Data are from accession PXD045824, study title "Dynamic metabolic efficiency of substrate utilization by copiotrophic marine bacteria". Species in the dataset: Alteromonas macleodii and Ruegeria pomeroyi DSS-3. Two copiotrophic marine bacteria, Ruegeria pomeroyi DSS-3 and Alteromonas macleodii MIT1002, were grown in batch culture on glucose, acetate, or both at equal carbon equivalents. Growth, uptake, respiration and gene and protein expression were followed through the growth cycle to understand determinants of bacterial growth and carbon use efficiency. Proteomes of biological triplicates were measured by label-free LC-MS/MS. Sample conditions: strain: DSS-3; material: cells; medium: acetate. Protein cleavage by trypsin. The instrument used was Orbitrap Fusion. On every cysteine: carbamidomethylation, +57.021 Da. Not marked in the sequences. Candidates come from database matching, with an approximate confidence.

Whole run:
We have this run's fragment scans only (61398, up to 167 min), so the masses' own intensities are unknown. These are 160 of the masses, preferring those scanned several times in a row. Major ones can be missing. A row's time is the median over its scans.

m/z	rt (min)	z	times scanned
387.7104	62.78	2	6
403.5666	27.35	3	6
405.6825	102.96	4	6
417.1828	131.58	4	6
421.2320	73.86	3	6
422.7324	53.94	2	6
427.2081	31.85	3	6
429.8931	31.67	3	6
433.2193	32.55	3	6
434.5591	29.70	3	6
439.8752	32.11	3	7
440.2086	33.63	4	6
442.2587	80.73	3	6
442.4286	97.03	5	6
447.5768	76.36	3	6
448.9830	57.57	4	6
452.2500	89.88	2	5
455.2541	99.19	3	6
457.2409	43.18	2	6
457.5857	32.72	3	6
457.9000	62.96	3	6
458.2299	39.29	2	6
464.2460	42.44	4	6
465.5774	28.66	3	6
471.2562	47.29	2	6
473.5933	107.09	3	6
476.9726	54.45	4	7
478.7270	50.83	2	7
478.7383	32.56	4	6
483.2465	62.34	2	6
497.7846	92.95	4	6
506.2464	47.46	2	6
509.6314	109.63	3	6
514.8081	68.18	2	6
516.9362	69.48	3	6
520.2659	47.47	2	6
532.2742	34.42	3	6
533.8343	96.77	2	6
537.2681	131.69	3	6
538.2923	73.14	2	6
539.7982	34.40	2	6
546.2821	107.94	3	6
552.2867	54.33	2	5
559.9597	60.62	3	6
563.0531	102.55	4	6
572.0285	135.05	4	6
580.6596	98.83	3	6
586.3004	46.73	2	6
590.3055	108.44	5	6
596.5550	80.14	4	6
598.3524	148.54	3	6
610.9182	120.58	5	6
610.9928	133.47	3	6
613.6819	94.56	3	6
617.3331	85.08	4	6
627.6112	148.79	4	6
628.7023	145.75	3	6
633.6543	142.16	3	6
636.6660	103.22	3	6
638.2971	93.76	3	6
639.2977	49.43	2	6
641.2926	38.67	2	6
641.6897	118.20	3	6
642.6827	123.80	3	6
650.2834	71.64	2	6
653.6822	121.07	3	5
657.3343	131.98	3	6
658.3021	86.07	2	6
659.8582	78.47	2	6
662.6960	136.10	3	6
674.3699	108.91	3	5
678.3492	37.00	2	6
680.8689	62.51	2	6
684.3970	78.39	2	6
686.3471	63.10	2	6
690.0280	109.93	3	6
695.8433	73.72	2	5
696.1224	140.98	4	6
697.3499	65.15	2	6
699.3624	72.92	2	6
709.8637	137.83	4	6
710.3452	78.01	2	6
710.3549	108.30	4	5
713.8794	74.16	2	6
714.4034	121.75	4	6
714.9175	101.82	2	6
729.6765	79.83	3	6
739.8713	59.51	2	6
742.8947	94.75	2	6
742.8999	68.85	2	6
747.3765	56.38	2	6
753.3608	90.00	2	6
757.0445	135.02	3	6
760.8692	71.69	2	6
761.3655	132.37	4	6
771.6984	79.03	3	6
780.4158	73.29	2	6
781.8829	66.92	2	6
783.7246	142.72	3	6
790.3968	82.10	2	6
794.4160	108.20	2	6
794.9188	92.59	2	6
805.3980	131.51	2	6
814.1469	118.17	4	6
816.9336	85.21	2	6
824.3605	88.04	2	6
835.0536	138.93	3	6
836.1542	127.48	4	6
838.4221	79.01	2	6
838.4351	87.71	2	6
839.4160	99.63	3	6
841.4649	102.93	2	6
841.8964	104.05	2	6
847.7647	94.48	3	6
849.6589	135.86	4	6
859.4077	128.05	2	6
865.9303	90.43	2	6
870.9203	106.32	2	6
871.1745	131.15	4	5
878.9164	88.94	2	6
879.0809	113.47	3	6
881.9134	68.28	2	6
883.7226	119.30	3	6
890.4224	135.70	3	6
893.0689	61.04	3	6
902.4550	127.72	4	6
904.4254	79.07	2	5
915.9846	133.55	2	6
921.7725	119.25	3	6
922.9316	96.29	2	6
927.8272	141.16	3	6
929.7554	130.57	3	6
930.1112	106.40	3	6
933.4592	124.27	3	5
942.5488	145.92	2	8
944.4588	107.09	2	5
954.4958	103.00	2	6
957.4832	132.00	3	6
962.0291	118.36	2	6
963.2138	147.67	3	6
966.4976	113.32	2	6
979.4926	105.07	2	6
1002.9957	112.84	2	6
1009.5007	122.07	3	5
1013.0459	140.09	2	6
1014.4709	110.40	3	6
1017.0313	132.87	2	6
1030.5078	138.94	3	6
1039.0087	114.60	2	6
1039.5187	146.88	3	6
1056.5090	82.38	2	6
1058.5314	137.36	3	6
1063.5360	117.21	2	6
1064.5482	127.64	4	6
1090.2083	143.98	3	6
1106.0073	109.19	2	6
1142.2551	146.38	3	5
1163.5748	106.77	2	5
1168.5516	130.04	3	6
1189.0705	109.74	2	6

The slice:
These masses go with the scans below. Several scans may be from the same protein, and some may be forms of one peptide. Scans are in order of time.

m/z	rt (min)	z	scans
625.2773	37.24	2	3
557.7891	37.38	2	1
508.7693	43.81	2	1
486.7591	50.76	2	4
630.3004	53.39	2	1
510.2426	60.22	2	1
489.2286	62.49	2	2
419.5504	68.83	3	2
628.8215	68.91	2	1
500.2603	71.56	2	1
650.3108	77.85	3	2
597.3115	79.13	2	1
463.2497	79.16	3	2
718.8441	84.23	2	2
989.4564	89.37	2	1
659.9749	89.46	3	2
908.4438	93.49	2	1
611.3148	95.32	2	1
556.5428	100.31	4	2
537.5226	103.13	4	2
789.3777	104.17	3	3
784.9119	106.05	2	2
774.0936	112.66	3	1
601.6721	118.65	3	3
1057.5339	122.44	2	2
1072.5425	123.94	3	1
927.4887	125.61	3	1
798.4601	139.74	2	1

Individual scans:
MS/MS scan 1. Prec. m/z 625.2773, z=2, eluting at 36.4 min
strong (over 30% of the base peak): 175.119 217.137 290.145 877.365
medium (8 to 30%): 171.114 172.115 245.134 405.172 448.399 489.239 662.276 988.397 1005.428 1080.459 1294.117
ID: MIQNTGAEDDR
Assignment confidence: firm, 99%
Marked peaks:
175.119 y1
217.137 a2
245.134 b2
290.145 y2
405.172 y3
662.276 y6
877.365 y8
988.397 y9-NH3
1005.428 y9

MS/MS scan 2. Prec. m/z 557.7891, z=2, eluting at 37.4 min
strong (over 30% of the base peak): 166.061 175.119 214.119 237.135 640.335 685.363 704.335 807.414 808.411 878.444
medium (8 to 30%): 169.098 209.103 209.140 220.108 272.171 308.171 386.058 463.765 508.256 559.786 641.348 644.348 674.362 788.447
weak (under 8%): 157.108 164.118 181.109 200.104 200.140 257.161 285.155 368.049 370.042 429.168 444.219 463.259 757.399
ID: VHAYLNQNR
Assignment confidence: firm, 99%
Marked peaks:
157.108 y1-H2O
175.119 y1
181.109 internal HA-CO
209.103 internal HA
209.140 a2
237.135 b2
308.171 b3
508.256 y8^2
644.348 y5
807.414 y6
808.411 b7-H2O
878.444 y7

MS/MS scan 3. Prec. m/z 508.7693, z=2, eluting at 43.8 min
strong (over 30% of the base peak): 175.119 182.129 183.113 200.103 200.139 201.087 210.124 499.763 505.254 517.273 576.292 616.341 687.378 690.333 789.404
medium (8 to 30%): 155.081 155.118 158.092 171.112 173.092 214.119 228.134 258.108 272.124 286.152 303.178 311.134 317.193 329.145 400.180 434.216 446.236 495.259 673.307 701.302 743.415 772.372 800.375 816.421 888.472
ID: QVVNAAMQR
Assignment confidence: firm, 99%
Marked peaks:
158.092 y1-NH3
175.119 y1
200.139 a2
210.124 b2-H2O
214.119 internal VN
228.134 b2
286.152 y2-NH3
303.178 y2
434.216 y3
495.259 b5-NH3
499.763 precursor-H2O^2
505.254 y4
576.292 y5
673.307 y6-NH3
690.333 y6
772.372 y7-NH3
789.404 y7
888.472 y8
Looks chimeric with: AGAEAVAEAAR, charge 2, m/z 508.26; its peaks: b3 200.103, y3 317.193, b4 329.145, b5 400.180, y4 446.236, y5 517.273, y6 616.341, y7 687.378, y8 816.421

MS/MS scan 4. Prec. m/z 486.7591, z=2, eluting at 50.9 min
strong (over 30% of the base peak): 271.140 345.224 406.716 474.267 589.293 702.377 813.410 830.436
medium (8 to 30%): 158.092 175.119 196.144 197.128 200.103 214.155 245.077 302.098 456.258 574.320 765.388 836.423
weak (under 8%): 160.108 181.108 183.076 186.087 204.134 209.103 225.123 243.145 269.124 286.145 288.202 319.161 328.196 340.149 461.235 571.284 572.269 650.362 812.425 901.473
ID: AAQIDEGLR
Assignment confidence: firm, 99%
Marked peaks:
158.092 y1-NH3
175.119 y1
200.103 internal AQ
243.145 a3
245.077 internal DE
271.140 b3
286.145 y5-H2O^2
288.202 y2
302.098 internal DEG
328.196 y3-NH3
345.224 y3
406.716 y7-H2O^2
456.258 y4-H2O
474.267 y4
571.284 y5-H2O
572.269 y5-NH3
589.293 y5
702.377 y6
812.425 y7-H2O
813.410 y7-NH3
830.436 y7
901.473 y8

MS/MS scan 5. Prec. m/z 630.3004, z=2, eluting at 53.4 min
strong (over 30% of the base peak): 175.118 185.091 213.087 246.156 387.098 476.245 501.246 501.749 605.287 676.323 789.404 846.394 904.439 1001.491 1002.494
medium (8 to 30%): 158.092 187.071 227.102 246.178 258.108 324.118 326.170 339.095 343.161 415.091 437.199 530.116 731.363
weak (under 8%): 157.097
ID: AGEPDLAETEAR with an M+1 precursor
Assignment confidence: firm, 99%
Marked peaks:
158.092 y1-NH3
175.118 y1
185.091 internal PD-CO
187.071 internal GE
213.087 internal PD
227.102 internal EP
246.156 y2
258.108 b3
326.170 internal PDL
476.245 y4
501.246 y9^2
501.749 y9^2 13C
605.287 y5
676.323 y6
789.404 y7
904.439 y8
1001.491 y9
1002.494 y9 13C

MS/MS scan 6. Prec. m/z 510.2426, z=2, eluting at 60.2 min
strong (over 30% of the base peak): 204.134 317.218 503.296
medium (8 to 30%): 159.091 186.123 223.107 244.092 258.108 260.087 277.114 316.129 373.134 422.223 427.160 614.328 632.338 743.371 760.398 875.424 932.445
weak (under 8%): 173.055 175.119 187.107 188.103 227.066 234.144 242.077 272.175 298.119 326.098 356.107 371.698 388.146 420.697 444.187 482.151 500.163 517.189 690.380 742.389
ID: SGDQEWLGK
Assignment confidence: firm, 99%
Marked peaks:
159.091 imm. W
173.055 internal GD
186.123 y2-H2O
187.107 y2-NH3
204.134 y2
242.077 b3-H2O
244.092 internal DQ
258.108 internal QE
260.087 b3
298.119 internal EW-H2O
316.129 internal EW
317.218 y3
371.698 y6-H2O^2
373.134 internal DQE
388.146 b4
444.187 internal QEW
500.163 b5-NH3
503.296 y4
517.189 b5
614.328 y5-H2O
632.338 y5
742.389 y6-H2O
743.371 y6-NH3
760.398 y6
875.424 y7
932.445 y8

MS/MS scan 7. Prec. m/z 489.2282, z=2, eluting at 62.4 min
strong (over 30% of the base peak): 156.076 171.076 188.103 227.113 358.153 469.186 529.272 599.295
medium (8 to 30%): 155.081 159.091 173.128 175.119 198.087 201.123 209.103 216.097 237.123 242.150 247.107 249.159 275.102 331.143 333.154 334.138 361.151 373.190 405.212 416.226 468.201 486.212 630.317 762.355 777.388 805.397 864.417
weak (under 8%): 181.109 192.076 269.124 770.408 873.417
ID: NTYLQMAH
Assignment confidence: firm, 99%
Marked peaks:
156.076 y1
188.103 a2
198.087 b2-H2O
209.103 y2-H2O
216.097 b2
227.113 y2
242.150 internal LQ
331.143 internal QMA
358.153 y3
361.151 b3-H2O
373.190 internal LQM
405.212 internal YLQ
468.201 y4-H2O
469.186 y4-NH3
486.212 y4
599.295 y5
762.355 y6

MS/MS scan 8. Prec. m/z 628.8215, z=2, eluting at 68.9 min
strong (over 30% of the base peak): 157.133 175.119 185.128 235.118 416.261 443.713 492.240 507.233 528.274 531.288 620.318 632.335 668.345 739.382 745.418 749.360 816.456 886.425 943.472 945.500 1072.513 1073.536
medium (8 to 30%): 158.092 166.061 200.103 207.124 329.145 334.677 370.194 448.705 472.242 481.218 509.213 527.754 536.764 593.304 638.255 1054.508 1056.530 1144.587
ID: ALEGFAHDGLAR
Assignment confidence: firm, 99%
Marked peaks:
157.133 a2
158.092 y1-NH3
175.119 y1
185.128 b2
334.677 y6^2
370.194 y7^2
416.261 y4
472.242 y9^2
527.754 y10-H2O^2
531.288 y5
536.764 y10^2
593.304 y11^2
668.345 y6
739.382 y7
943.472 y9
1054.508 y10-H2O
1072.513 y10

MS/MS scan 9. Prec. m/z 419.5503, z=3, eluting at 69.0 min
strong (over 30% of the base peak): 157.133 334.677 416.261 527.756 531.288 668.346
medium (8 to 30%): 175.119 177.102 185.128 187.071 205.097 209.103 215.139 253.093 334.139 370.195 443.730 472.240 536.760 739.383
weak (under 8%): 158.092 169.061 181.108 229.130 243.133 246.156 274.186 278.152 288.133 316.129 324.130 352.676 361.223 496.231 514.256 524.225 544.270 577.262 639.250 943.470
The same neutral mass as scan 8, in a different charge state and at about the same time. Shared peaks include that scan's y5, y6, y6^2, y7, y7^2, y9, y9^2 and y10^2.
ID: ALEGFAHDGLAR
Assignment confidence: firm, 99%
Marked peaks:
157.133 a2
158.092 y1-NH3
169.061 internal EG-H2O
175.119 y1
177.102 internal GF-CO
181.108 internal AH-CO
185.128 b2
187.071 internal EG
205.097 internal GF
209.103 internal AH
215.139 internal LE-CO
229.130 y2-NH3
243.133 internal LE
246.156 y2
253.093 internal HD
316.129 internal EGF-H2O
324.130 internal AHD
334.139 internal EGF
334.677 y6^2
370.195 y7^2
416.261 y4
443.730 y8^2
472.240 y9^2
514.256 y5-NH3
527.756 y10-H2O^2
531.288 y5
536.760 y10^2
668.346 y6
739.383 y7
943.470 y9

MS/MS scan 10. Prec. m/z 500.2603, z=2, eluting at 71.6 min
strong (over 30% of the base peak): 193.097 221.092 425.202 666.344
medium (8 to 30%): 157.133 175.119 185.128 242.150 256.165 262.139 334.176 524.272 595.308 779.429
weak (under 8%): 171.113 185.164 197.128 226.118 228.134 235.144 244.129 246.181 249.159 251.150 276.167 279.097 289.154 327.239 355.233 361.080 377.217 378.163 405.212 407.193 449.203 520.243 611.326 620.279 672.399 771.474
ID: GYLAAVYDK
Assignment confidence: firm, 99%
Marked peaks:
157.133 internal LA-CO
171.113 internal AV
185.128 internal LA
193.097 a2
221.092 b2
242.150 internal AAV
244.129 y2-H2O
256.165 internal LAA
262.139 y2
279.097 internal YD
289.154 y5-H2O^2
334.176 b3
355.233 internal LAAV
377.217 a4
378.163 internal VYD
405.212 b4
407.193 y3-H2O
425.202 y3
449.203 internal AVYD
524.272 y4
595.308 y5
666.344 y6
779.429 y7

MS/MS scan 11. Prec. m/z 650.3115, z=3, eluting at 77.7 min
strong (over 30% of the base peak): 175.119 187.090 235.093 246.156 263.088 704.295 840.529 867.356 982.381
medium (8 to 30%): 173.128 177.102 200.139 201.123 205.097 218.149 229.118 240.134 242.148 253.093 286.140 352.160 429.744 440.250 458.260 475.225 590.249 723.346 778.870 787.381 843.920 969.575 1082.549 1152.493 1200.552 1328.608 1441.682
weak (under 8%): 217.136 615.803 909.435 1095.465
ID: MMIQNTGAEDDRLIDAR
Assignment confidence: firm, 99%
Marked peaks:
175.119 y1
235.093 a2
246.156 y2
263.088 b2
429.744 y7^2
615.803 y11^2
723.346 y13^2
778.870 y14-NH3^2
787.381 y14^2
843.920 y15^2
909.435 y16^2

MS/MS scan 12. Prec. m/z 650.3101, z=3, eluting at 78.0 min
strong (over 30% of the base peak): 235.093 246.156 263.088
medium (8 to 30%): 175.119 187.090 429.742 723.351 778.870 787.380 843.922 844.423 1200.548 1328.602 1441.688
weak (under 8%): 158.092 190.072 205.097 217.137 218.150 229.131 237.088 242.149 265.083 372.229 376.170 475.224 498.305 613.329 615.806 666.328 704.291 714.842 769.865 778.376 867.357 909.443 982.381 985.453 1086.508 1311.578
The same precursor as scan 11 and at about the same time. Recurring here: that scan's y1, y2, y7^2, y11^2, y13^2, y14^2, y15^2 and y16^2.
ID: MMIQNTGAEDDRLIDAR
Assignment confidence: firm, 99%
Marked peaks:
158.092 y1-NH3
175.119 y1
229.131 y2-NH3
235.093 a2
242.149 internal IQ
246.156 y2
263.088 b2
372.229 y6^2
376.170 b3
429.742 y7^2
498.305 internal DRLI
615.806 y11^2
666.328 y12^2
714.842 y13-NH3^2
723.351 y13^2
778.376 y14-H2O^2
778.870 y14-NH3^2
787.380 y14^2
843.922 y15^2
844.423 y15^2 13C
909.443 y16^2

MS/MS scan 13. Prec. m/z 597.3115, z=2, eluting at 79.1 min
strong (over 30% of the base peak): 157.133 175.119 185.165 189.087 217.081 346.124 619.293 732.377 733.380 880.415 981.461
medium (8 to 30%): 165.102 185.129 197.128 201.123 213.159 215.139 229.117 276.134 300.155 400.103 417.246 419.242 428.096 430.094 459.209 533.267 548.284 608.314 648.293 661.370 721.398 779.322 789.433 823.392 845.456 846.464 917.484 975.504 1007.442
ID: VITGGSFDLER
Assignment confidence: firm, 99%
Marked peaks:
175.119 y1
185.165 a2
213.159 b2
417.246 y3
823.392 y7
880.415 y8
981.461 y9
Looks chimeric with: SEEIIGSWNR, charge 2, m/z 595.79; its peaks: b2 217.081, b3 346.124, b4 459.209, y5 619.293, y6 732.377, y7 845.456

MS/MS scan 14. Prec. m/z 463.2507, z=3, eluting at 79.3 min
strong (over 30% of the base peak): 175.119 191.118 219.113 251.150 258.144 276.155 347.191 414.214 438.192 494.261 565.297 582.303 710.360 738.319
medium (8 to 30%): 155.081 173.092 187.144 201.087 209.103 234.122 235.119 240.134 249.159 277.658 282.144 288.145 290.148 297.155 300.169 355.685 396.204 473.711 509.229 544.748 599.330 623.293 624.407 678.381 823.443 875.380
ID: YLHPAQLAFAEK
Assignment confidence: firm, 99%
Marked peaks:
173.092 internal AE-CO
191.118 internal AF-CO
201.087 internal AE
219.113 internal AF
235.119 internal HP
249.159 a2
251.150 internal LH
258.144 y2-H2O
276.155 y2
290.148 internal AFA
297.155 internal PAQ
347.191 y3
355.685 b6^2
396.204 b3-H2O
414.214 b3
494.261 y4
565.297 y5
582.303 b5
678.381 y6
710.360 b6
823.443 b7

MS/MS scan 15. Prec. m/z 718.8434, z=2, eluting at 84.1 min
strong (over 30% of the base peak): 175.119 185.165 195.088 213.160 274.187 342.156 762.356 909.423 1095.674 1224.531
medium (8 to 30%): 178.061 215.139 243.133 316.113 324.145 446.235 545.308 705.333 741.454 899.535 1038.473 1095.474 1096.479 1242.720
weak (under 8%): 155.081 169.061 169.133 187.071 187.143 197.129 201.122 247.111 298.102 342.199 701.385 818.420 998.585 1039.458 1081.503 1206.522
ID: VLEGEFGCVGDVR
Assignment confidence: firm, 99%
Marked peaks:
169.061 internal EG-H2O
175.119 y1
185.165 a2
187.071 internal EG
213.160 b2
215.139 internal LE-CO
243.133 internal LE
274.187 y2
298.102 internal EGE-H2O
316.113 internal EGE
342.199 b3
446.235 y4
545.308 y5
705.333 y6
762.356 y7
909.423 y8
1038.473 y9
1206.522 y11-H2O
1224.531 y11

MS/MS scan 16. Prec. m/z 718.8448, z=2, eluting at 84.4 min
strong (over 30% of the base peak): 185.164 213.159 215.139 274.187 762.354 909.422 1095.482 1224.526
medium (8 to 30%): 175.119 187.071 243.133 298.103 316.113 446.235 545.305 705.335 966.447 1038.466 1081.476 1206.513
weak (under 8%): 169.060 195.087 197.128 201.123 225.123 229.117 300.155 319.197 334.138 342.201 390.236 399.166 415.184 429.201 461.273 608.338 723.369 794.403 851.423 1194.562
Same precursor as scan 15 and at about the same time. The peaks in common include that scan's y2, y4, y5, y6, y7, y8, y9 and y11.
ID: VLEGEFGCVGDVR
Assignment confidence: firm, 99%
Marked peaks:
169.060 internal EG-H2O
175.119 y1
185.164 a2
187.071 internal EG
213.159 b2
215.139 internal LE-CO
225.123 internal LE-H2O
243.133 internal LE
274.187 y2
298.103 internal EGE-H2O
300.155 internal LEG
316.113 internal EGE
334.138 internal GEF
342.201 b3
446.235 y4
545.305 y5
705.335 y6
762.354 y7
909.422 y8
1038.466 y9
1095.482 y10
1206.513 y11-H2O
1224.526 y11

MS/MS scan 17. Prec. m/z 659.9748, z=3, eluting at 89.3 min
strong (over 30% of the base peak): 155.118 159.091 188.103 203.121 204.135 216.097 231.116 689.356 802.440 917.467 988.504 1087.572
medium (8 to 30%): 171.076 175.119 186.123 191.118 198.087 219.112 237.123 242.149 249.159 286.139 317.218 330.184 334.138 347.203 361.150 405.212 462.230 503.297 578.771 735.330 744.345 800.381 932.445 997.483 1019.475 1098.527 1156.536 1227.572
Relative to scan 6, the neutral mass is about 958.43 Da heavier. The peaks in common include scan 6's y2, y3, y4 and y8.
ID: NTYLQMAHSGDQEWLGK
Assignment confidence: firm, 99%
Marked peaks:
159.091 imm. W
186.123 y2-H2O
188.103 a2
198.087 b2-H2O
204.135 y2
216.097 b2
317.218 y3
361.150 b3-H2O
405.212 internal YLQ
503.297 y4
578.771 y10^2
735.330 y13-NH3^2
800.381 y14^2
932.445 y8
1019.475 y9
1156.536 y10
1227.572 y11

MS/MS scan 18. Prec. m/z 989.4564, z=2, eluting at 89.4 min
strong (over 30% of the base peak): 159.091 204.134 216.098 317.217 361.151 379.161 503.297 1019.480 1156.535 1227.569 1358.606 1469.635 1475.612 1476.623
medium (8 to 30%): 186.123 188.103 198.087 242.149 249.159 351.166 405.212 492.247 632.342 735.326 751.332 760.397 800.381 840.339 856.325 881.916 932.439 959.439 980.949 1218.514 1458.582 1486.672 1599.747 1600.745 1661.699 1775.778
Same neutral mass as scan 17, in a different charge state and at about the same time. Shared peaks include scan 17's y2, y3, y4, y8, y9, y10, y11 and y14^2.
ID: NTYLQMAHSGDQEWLGK
Assignment confidence: firm, 99%
Marked peaks:
159.091 imm. W
186.123 y2-H2O
188.103 a2
198.087 b2-H2O
204.134 y2
216.098 b2
242.149 internal LQ
317.217 y3
351.166 a3
361.151 b3-H2O
379.161 b3
405.212 internal YLQ
492.247 b4
503.297 y4
632.342 y5
735.326 y13-NH3^2
760.397 y6
800.381 y14^2
881.916 y15^2
932.439 y8
959.439 b8
980.949 precursor-NH3^2
1019.480 y9
1156.535 y10
1218.514 b11
1227.569 y11
1358.606 y12
1458.582 b13-NH3
1469.635 y13-NH3
1475.612 b13
1476.623 b13 13C
1486.672 y13
1599.747 y14
1600.745 y14 13C
1661.699 b14

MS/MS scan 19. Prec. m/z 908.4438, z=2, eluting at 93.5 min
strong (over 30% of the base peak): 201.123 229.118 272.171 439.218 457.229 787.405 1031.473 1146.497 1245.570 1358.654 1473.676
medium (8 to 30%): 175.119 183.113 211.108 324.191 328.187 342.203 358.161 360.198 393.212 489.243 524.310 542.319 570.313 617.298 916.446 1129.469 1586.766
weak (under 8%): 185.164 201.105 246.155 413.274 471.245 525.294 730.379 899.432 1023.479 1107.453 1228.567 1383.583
ID: EVLDIVDDEGLQENAR with an M+1 precursor
Assignment confidence: firm, 99%
Marked peaks:
175.119 y1
201.123 a2
211.108 b2-H2O
229.118 b2
246.155 y2
324.191 b3-H2O
328.187 internal VLD
342.203 b3
360.198 y3
439.218 b4-H2O
457.229 b4
489.243 y4
542.319 a5
570.313 b5
617.298 y5
730.379 y6
787.405 y7
899.432 b8
916.446 y8
1031.473 y9
1129.469 y10-NH3
1146.497 y10
1245.570 y11
1358.654 y12
1473.676 y13
1586.766 y14

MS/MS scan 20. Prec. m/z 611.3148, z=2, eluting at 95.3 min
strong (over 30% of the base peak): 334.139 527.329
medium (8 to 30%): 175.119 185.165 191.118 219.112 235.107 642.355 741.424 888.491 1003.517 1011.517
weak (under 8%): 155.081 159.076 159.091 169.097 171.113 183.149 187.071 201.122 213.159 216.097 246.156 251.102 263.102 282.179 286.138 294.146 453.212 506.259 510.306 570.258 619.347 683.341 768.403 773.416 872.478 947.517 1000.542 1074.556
ID: FADFVDPAIAR
Assignment confidence: firm, 99%
Marked peaks:
159.076 internal AD-CO
169.097 internal PA
175.119 y1
187.071 internal AD
191.118 a2
219.112 b2
235.107 internal DF-CO
246.156 y2
263.102 internal DF
282.179 internal PAI
334.139 b3
510.306 y5-NH3
527.329 y5
642.355 y6
741.424 y7
888.491 y8
1003.517 y9
1074.556 y10

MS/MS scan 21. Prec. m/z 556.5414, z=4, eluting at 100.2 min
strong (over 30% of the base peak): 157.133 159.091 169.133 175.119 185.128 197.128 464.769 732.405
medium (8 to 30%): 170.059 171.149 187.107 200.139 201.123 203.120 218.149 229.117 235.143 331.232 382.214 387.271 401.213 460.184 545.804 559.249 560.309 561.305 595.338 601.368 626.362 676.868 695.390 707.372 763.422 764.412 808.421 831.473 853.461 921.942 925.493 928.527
ID: VCDLAIAGAYVVLDHPKPER
Assignment confidence: good, 90%
Marked peaks:
175.119 y1
382.214 y6^2
401.213 y3
460.184 internal CDLA
545.804 y9^2
559.249 b5
595.338 y10^2
626.362 y5
676.868 y11^2
763.422 y6
Looks chimeric with: LAPVMVDLVR, charge 2, m/z 556.83; its peaks: b2 185.128, y3 387.271, y5 601.368, y6 732.405, y7 831.473, y8 928.527

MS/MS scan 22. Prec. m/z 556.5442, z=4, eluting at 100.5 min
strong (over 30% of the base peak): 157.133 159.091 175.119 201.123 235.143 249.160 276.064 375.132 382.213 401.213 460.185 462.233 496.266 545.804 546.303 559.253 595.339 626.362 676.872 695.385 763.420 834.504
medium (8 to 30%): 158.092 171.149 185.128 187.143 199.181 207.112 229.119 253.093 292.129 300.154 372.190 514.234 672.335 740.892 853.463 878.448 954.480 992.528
The same precursor as scan 21 and at about the same time. The peaks in common include that scan's y1, y3, y5, y6, y6^2, y9^2, y10^2 and y11^2.
ID: VCDLAIAGAYVVLDHPKPER
Assignment confidence: firm, 99%
Marked peaks:
157.133 internal LA-CO
158.092 y1-NH3
175.119 y1
185.128 internal LA
201.123 internal DL-CO
229.119 internal DL
253.093 internal DH
276.064 internal CD
292.129 internal GAY
300.154 internal DLA
375.132 b3
382.213 y6^2
401.213 y3
460.185 internal CDLA
496.266 y8^2
545.804 y9^2
546.303 y9^2 13C
559.253 b5
595.339 y10^2
626.362 y5
672.335 b6
676.872 y11^2
740.892 y13^2
763.420 y6
878.448 y7

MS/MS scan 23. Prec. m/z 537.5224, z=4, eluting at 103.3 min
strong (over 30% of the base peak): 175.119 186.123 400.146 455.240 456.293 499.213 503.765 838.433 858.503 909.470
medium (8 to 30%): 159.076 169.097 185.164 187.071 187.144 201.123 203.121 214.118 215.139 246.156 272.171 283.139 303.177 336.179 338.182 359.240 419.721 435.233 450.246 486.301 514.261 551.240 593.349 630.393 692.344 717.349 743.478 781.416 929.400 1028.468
ID: MMHVPEGFVIPAGGMHPLAR
Assignment confidence: firm, 99%
Marked peaks:
159.076 internal EG-CO
169.097 internal PA
175.119 y1
187.071 internal EG
246.156 y2
283.139 internal PAGG
336.179 y10^3
359.240 y3
400.146 b3
419.721 y8^2
455.240 y9^2
456.293 y4
499.213 b4
503.765 y10^2
551.240 internal PAGGMH
593.349 y5
781.416 y7
838.433 y8
909.470 y9
929.400 b8
1028.468 b9

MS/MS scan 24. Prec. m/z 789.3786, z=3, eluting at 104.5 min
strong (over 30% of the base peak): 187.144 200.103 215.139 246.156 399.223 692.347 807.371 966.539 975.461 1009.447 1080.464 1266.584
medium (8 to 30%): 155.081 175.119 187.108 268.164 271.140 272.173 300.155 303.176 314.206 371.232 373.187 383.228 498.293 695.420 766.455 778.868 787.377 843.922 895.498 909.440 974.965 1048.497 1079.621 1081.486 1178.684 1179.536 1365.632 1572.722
Compared with scan 11, this peptide measures about 417.20 Da heavier. Recurring here: scan 11's y1, y2, y14^2, y15^2 and y16^2.
ID: AGAAFMMIQNTGAEDDRLIDAR
Assignment confidence: good, 90%
Marked peaks:
175.119 y1
200.103 b3
246.156 y2
271.140 b4
300.155 internal IDA
373.187 internal MIQ
778.868 y14-NH3^2
787.377 y14^2
843.922 y15^2
909.440 y16^2
974.965 y17^2
975.461 y17^2 13C
1048.497 y18^2

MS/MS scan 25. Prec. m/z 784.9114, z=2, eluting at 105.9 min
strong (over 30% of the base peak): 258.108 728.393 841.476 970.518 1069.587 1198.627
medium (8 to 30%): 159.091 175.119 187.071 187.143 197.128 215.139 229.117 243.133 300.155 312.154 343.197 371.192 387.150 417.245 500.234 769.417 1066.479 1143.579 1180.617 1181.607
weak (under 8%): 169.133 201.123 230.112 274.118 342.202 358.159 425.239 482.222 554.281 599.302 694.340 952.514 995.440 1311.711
ID: AGEIEVEIPVDLER
Assignment confidence: firm, 99%
Marked peaks:
169.133 internal PV-CO
175.119 y1
187.071 internal GE
197.128 internal PV
201.123 internal EV-CO
215.139 internal EI-CO
229.117 internal EV
230.112 a3
243.133 internal EI
258.108 b3
300.155 internal GEI
312.154 internal PVD
342.202 internal IEV
343.197 a4
358.159 internal EVE
371.192 b4
417.245 y3
425.239 internal IPVD
482.222 b5-H2O
500.234 b5
554.281 internal PVDLE
599.302 b6
728.393 y6
841.476 y7
952.514 y8-H2O
970.518 y8
1069.587 y9
1180.617 y10-H2O
1181.607 y10-NH3
1198.627 y10
1311.711 y11

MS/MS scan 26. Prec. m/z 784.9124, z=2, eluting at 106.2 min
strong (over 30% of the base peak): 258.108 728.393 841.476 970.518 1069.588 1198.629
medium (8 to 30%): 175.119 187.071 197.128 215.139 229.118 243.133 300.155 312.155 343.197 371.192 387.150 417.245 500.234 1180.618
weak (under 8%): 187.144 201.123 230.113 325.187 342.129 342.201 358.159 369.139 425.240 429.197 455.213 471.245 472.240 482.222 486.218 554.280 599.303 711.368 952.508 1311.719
The same precursor as scan 25 and at about the same time. Recurring here: that scan's y1, y3, y6, y7, y8, y9, y10 and y11.
ID: AGEIEVEIPVDLER
Assignment confidence: firm, 99%
Marked peaks:
175.119 y1
187.071 internal GE
197.128 internal PV
201.123 internal EV-CO
215.139 internal EI-CO
229.118 internal EV
230.113 a3
243.133 internal EI
258.108 b3
300.155 internal GEI
312.155 internal PVD
342.201 internal IEV
343.197 a4
358.159 internal EVE
371.192 b4
417.245 y3
425.240 internal IPVD
429.197 internal GEIE
471.245 internal EIEV
472.240 a5
482.222 b5-H2O
500.234 b5
554.280 internal PVDLE
599.303 b6
711.368 y6-NH3
728.393 y6
841.476 y7
952.508 y8-H2O
970.518 y8
1069.588 y9
1180.618 y10-H2O
1198.629 y10
1311.719 y11

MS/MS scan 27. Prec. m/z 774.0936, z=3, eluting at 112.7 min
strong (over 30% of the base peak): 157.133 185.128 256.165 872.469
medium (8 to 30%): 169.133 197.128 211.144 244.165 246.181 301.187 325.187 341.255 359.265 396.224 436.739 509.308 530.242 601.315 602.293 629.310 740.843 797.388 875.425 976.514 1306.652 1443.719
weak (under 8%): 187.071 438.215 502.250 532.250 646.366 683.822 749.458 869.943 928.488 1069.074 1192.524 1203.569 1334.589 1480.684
ID: LAALPVQAIHNDVNDYNILVK
Assignment confidence: good, 90%
Marked peaks:
157.133 a2
169.133 internal PV-CO
185.128 b2
197.128 internal PV
211.144 internal LP
246.181 y2
256.165 b3
325.187 internal PVQ
341.255 y3-H2O
359.265 y3
396.224 internal PVQA
509.308 internal PVQAI
646.366 internal PVQAIH
749.458 y6
869.943 y15-NH3^2
976.514 y17^2
1306.652 y11
1443.719 y12

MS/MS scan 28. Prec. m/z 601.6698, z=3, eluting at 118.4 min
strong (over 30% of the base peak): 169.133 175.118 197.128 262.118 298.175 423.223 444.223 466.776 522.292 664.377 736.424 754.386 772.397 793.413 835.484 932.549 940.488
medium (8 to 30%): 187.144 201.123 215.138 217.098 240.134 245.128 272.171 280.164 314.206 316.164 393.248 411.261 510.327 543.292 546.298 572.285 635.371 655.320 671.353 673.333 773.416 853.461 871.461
ID: VPFAQGATVPVTLVFEK
Assignment confidence: firm, 99%
Marked peaks:
169.133 a2
187.144 internal TL-CO
197.128 b2
201.123 internal TV
215.138 internal TL
245.128 internal PF
280.164 internal TVP-H2O
298.175 internal TVP
314.206 internal VTL
316.164 internal PFA
411.261 internal PVTL
423.223 y3
444.223 internal PFAQ
466.776 y8^2
510.327 internal PVTLV
522.292 y4
543.292 b5
572.285 internal PFAQGA
635.371 y5
671.353 b7
736.424 y6
754.386 b8-H2O
772.397 b8
835.484 y7
853.461 b9-H2O
871.461 b9
932.549 y8

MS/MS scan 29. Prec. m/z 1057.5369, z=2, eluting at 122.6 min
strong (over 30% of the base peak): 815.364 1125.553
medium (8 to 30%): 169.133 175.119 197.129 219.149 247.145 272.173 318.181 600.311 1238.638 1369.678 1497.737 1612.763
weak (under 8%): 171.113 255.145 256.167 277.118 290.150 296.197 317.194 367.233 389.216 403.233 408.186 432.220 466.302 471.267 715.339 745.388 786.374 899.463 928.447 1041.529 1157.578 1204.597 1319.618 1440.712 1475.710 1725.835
ID: VFAALDGAMLPEIADEAGAPR
Assignment confidence: firm, 99%
Marked peaks:
175.119 y1
219.149 a2
247.145 b2
255.145 y2-NH3
256.167 internal AAL
272.173 y2
290.150 internal FAA
318.181 b3
389.216 b4
403.233 internal FAAL
471.267 y5
600.311 y6
715.339 y7
745.388 b8
786.374 y8
899.463 y9
1125.553 y11
1238.638 y12
1369.678 y13
1440.712 y14
1497.737 y15
1612.763 y16
1725.835 y17

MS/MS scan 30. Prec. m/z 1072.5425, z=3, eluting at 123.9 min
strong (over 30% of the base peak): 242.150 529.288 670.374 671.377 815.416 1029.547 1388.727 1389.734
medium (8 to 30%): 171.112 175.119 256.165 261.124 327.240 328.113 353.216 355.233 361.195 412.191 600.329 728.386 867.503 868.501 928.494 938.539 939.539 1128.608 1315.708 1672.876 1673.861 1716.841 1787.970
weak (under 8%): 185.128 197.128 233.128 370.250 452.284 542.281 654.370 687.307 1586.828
ID: LAVSVVNSTLMAAENPDDPYVTISQAPAWR
Assignment confidence: fair, 70%
Runners-up: LAVSVVNSTLMAAQNPDDPYVTISQAPAWR with an M+1 precursor - speculative, 15%
More than one sequence is compatible with the scan.
Marked peaks (top candidate):
175.119 y1
185.128 b2
328.113 internal PDD
353.216 b4-H2O
361.195 y2
452.284 b5-H2O
529.288 y4
600.329 y5
728.386 y6
815.416 y7
928.494 y8
1029.547 y9
1128.608 y10
1388.727 y12
1389.734 y12 13C

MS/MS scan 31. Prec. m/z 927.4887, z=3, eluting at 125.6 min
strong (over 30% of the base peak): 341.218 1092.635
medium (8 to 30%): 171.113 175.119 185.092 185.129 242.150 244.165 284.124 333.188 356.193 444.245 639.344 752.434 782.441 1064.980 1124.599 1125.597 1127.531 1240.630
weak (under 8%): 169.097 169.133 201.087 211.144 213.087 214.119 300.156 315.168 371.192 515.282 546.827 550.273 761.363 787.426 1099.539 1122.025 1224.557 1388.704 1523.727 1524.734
ID: LQEMGHGVAGFIAETFPSVGGQIIPPK
Assignment confidence: good, 90%
Marked peaks:
171.113 y3^2
185.092 internal PS
185.129 internal IA
201.087 internal AE
211.144 internal IP
214.119 internal VGG
242.150 b2
244.165 y2
341.218 y3
356.193 internal GGQI
371.192 b3
546.827 y11^2
1092.635 y11
1099.539 a11
1127.531 b11
1523.727 b15-H2O
1524.734 b15-H2O 13C

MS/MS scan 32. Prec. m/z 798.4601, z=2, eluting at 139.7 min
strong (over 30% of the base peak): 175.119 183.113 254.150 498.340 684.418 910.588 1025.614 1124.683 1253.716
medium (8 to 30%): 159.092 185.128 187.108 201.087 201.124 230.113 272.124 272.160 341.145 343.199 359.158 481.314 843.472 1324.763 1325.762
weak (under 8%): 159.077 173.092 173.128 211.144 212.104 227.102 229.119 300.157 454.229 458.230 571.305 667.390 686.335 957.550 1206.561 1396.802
ID: LSAAEVDLIWPLLR
Assignment confidence: firm, 99%
Marked peaks:
159.077 internal SA
159.092 imm. W
173.092 internal AE-CO
173.128 a2
175.119 y1
183.113 b2-H2O
201.087 internal AE
201.124 b2
211.144 internal PL
212.104 internal SAA-H2O
229.119 internal EV
230.113 internal SAA
254.150 b3-H2O
272.124 internal AAE
272.160 b3
300.157 internal AEV
343.199 b4
359.158 internal SAAE
454.229 b5-H2O
481.314 y4-NH3
498.340 y4
571.305 b6
667.390 y5-NH3
684.418 y5
686.335 b7
910.588 y7
1025.614 y8
1124.683 y9
1253.716 y10
1324.763 y11
1325.762 y11 13C

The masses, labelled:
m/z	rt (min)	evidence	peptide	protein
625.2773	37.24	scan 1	MIQNTGAEDDR	Copper-binding protein (Q5LUS7)
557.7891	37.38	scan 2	VHAYLNQNR	M23/M37 peptidase/aminotransferase, class III (Q5LVB1)
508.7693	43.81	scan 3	QVVNAAMQR	betC-2
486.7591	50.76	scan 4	AAQIDEGLR	Membrane protein, putative (Q5LP85)
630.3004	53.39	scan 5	AGEPDLAETEAR with an M+1 precursor	betC-2
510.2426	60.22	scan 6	SGDQEWLGK	Membrane protein, putative (Q5LP85)
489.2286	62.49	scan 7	NTYLQMAH	Membrane protein, putative (Q5LP85)
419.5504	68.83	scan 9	ALEGFAHDGLAR	M23/M37 peptidase/aminotransferase, class III (Q5LVB1)
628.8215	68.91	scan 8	ALEGFAHDGLAR	M23/M37 peptidase/aminotransferase, class III (Q5LVB1)
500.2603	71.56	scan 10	GYLAAVYDK	M23/M37 peptidase/aminotransferase, class III (Q5LVB1)
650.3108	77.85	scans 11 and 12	MMIQNTGAEDDRLIDAR	Copper-binding protein (Q5LUS7)
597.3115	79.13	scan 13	VITGGSFDLER	betC-2
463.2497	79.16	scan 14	YLHPAQLAFAEK	M23/M37 peptidase/aminotransferase, class III (Q5LVB1)
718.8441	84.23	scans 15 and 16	VLEGEFGCVGDVR	M23/M37 peptidase/aminotransferase, class III (Q5LVB1)
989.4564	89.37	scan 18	NTYLQMAHSGDQEWLGK	Membrane protein, putative (Q5LP85)
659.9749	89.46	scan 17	NTYLQMAHSGDQEWLGK	Membrane protein, putative (Q5LP85)
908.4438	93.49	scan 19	EVLDIVDDEGLQENAR with an M+1 precursor	M23/M37 peptidase/aminotransferase, class III (Q5LVB1)
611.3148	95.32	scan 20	FADFVDPAIAR	M23/M37 peptidase/aminotransferase, class III (Q5LVB1)
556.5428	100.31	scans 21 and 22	VCDLAIAGAYVVLDHPKPER	M23/M37 peptidase/aminotransferase, class III (Q5LVB1)
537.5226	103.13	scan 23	MMHVPEGFVIPAGGMHPLAR	Copper-binding protein (Q5LUS7)
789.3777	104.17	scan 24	AGAAFMMIQNTGAEDDRLIDAR	Copper-binding protein (Q5LUS7)
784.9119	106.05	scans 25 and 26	AGEIEVEIPVDLER	Copper-binding protein (Q5LUS7)
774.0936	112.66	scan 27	LAALPVQAIHNDVNDYNILVK	M23/M37 peptidase/aminotransferase, class III (Q5LVB1)
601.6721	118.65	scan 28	VPFAQGATVPVTLVFEK	Copper-binding protein (Q5LUS7)
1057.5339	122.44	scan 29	VFAALDGAMLPEIADEAGAPR	M23/M37 peptidase/aminotransferase, class III (Q5LVB1)
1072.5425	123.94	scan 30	LAVSVVNSTLMAAENPDDPYVTISQAPAWR (uncertain)	M23/M37 peptidase/aminotransferase, class III (Q5LVB1) (or a close relative), if the peptide is right
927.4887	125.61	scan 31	LQEMGHGVAGFIAETFPSVGGQIIPPK	M23/M37 peptidase/aminotransferase, class III (Q5LVB1)
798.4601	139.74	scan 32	LSAAEVDLIWPLLR	M23/M37 peptidase/aminotransferase, class III (Q5LVB1)

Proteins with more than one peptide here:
- Scans 1, 11, 12, 23, 24, 25, 26 and 28: 6 peptides of Copper-binding protein (SPO0976, Q5LUS7). These scans cover residues 42-63, 85-104 and 116-146 of its 159 residues.
- Scans 2, 8, 9, 10, 14, 15, 16, 19, 20, 21, 22, 27, 29, 31 and 32: 12 peptides of M23/M37 peptidase/aminotransferase, class III (SPO0791, Q5LVB1). These scans cover residues 77-97, 134-145, 187-207, 231-250, 265-278, 341-349, 648-659, 755-801, 885-900 and 912-924 of its 1018 residues. Scan 30 may belong here too.
- Scans 3, 5 and 13: 3 peptides of Choline sulfatase (betC-2, Q5LRB5). These scans cover residues 432-443, 447-457 and 470-478 of its 498 residues.
- Scans 4, 6, 7, 17 and 18: 4 peptides of Membrane protein, putative (SPO2963, Q5LP85). These scans cover residues 26-34 and 225-241 of its 269 residues.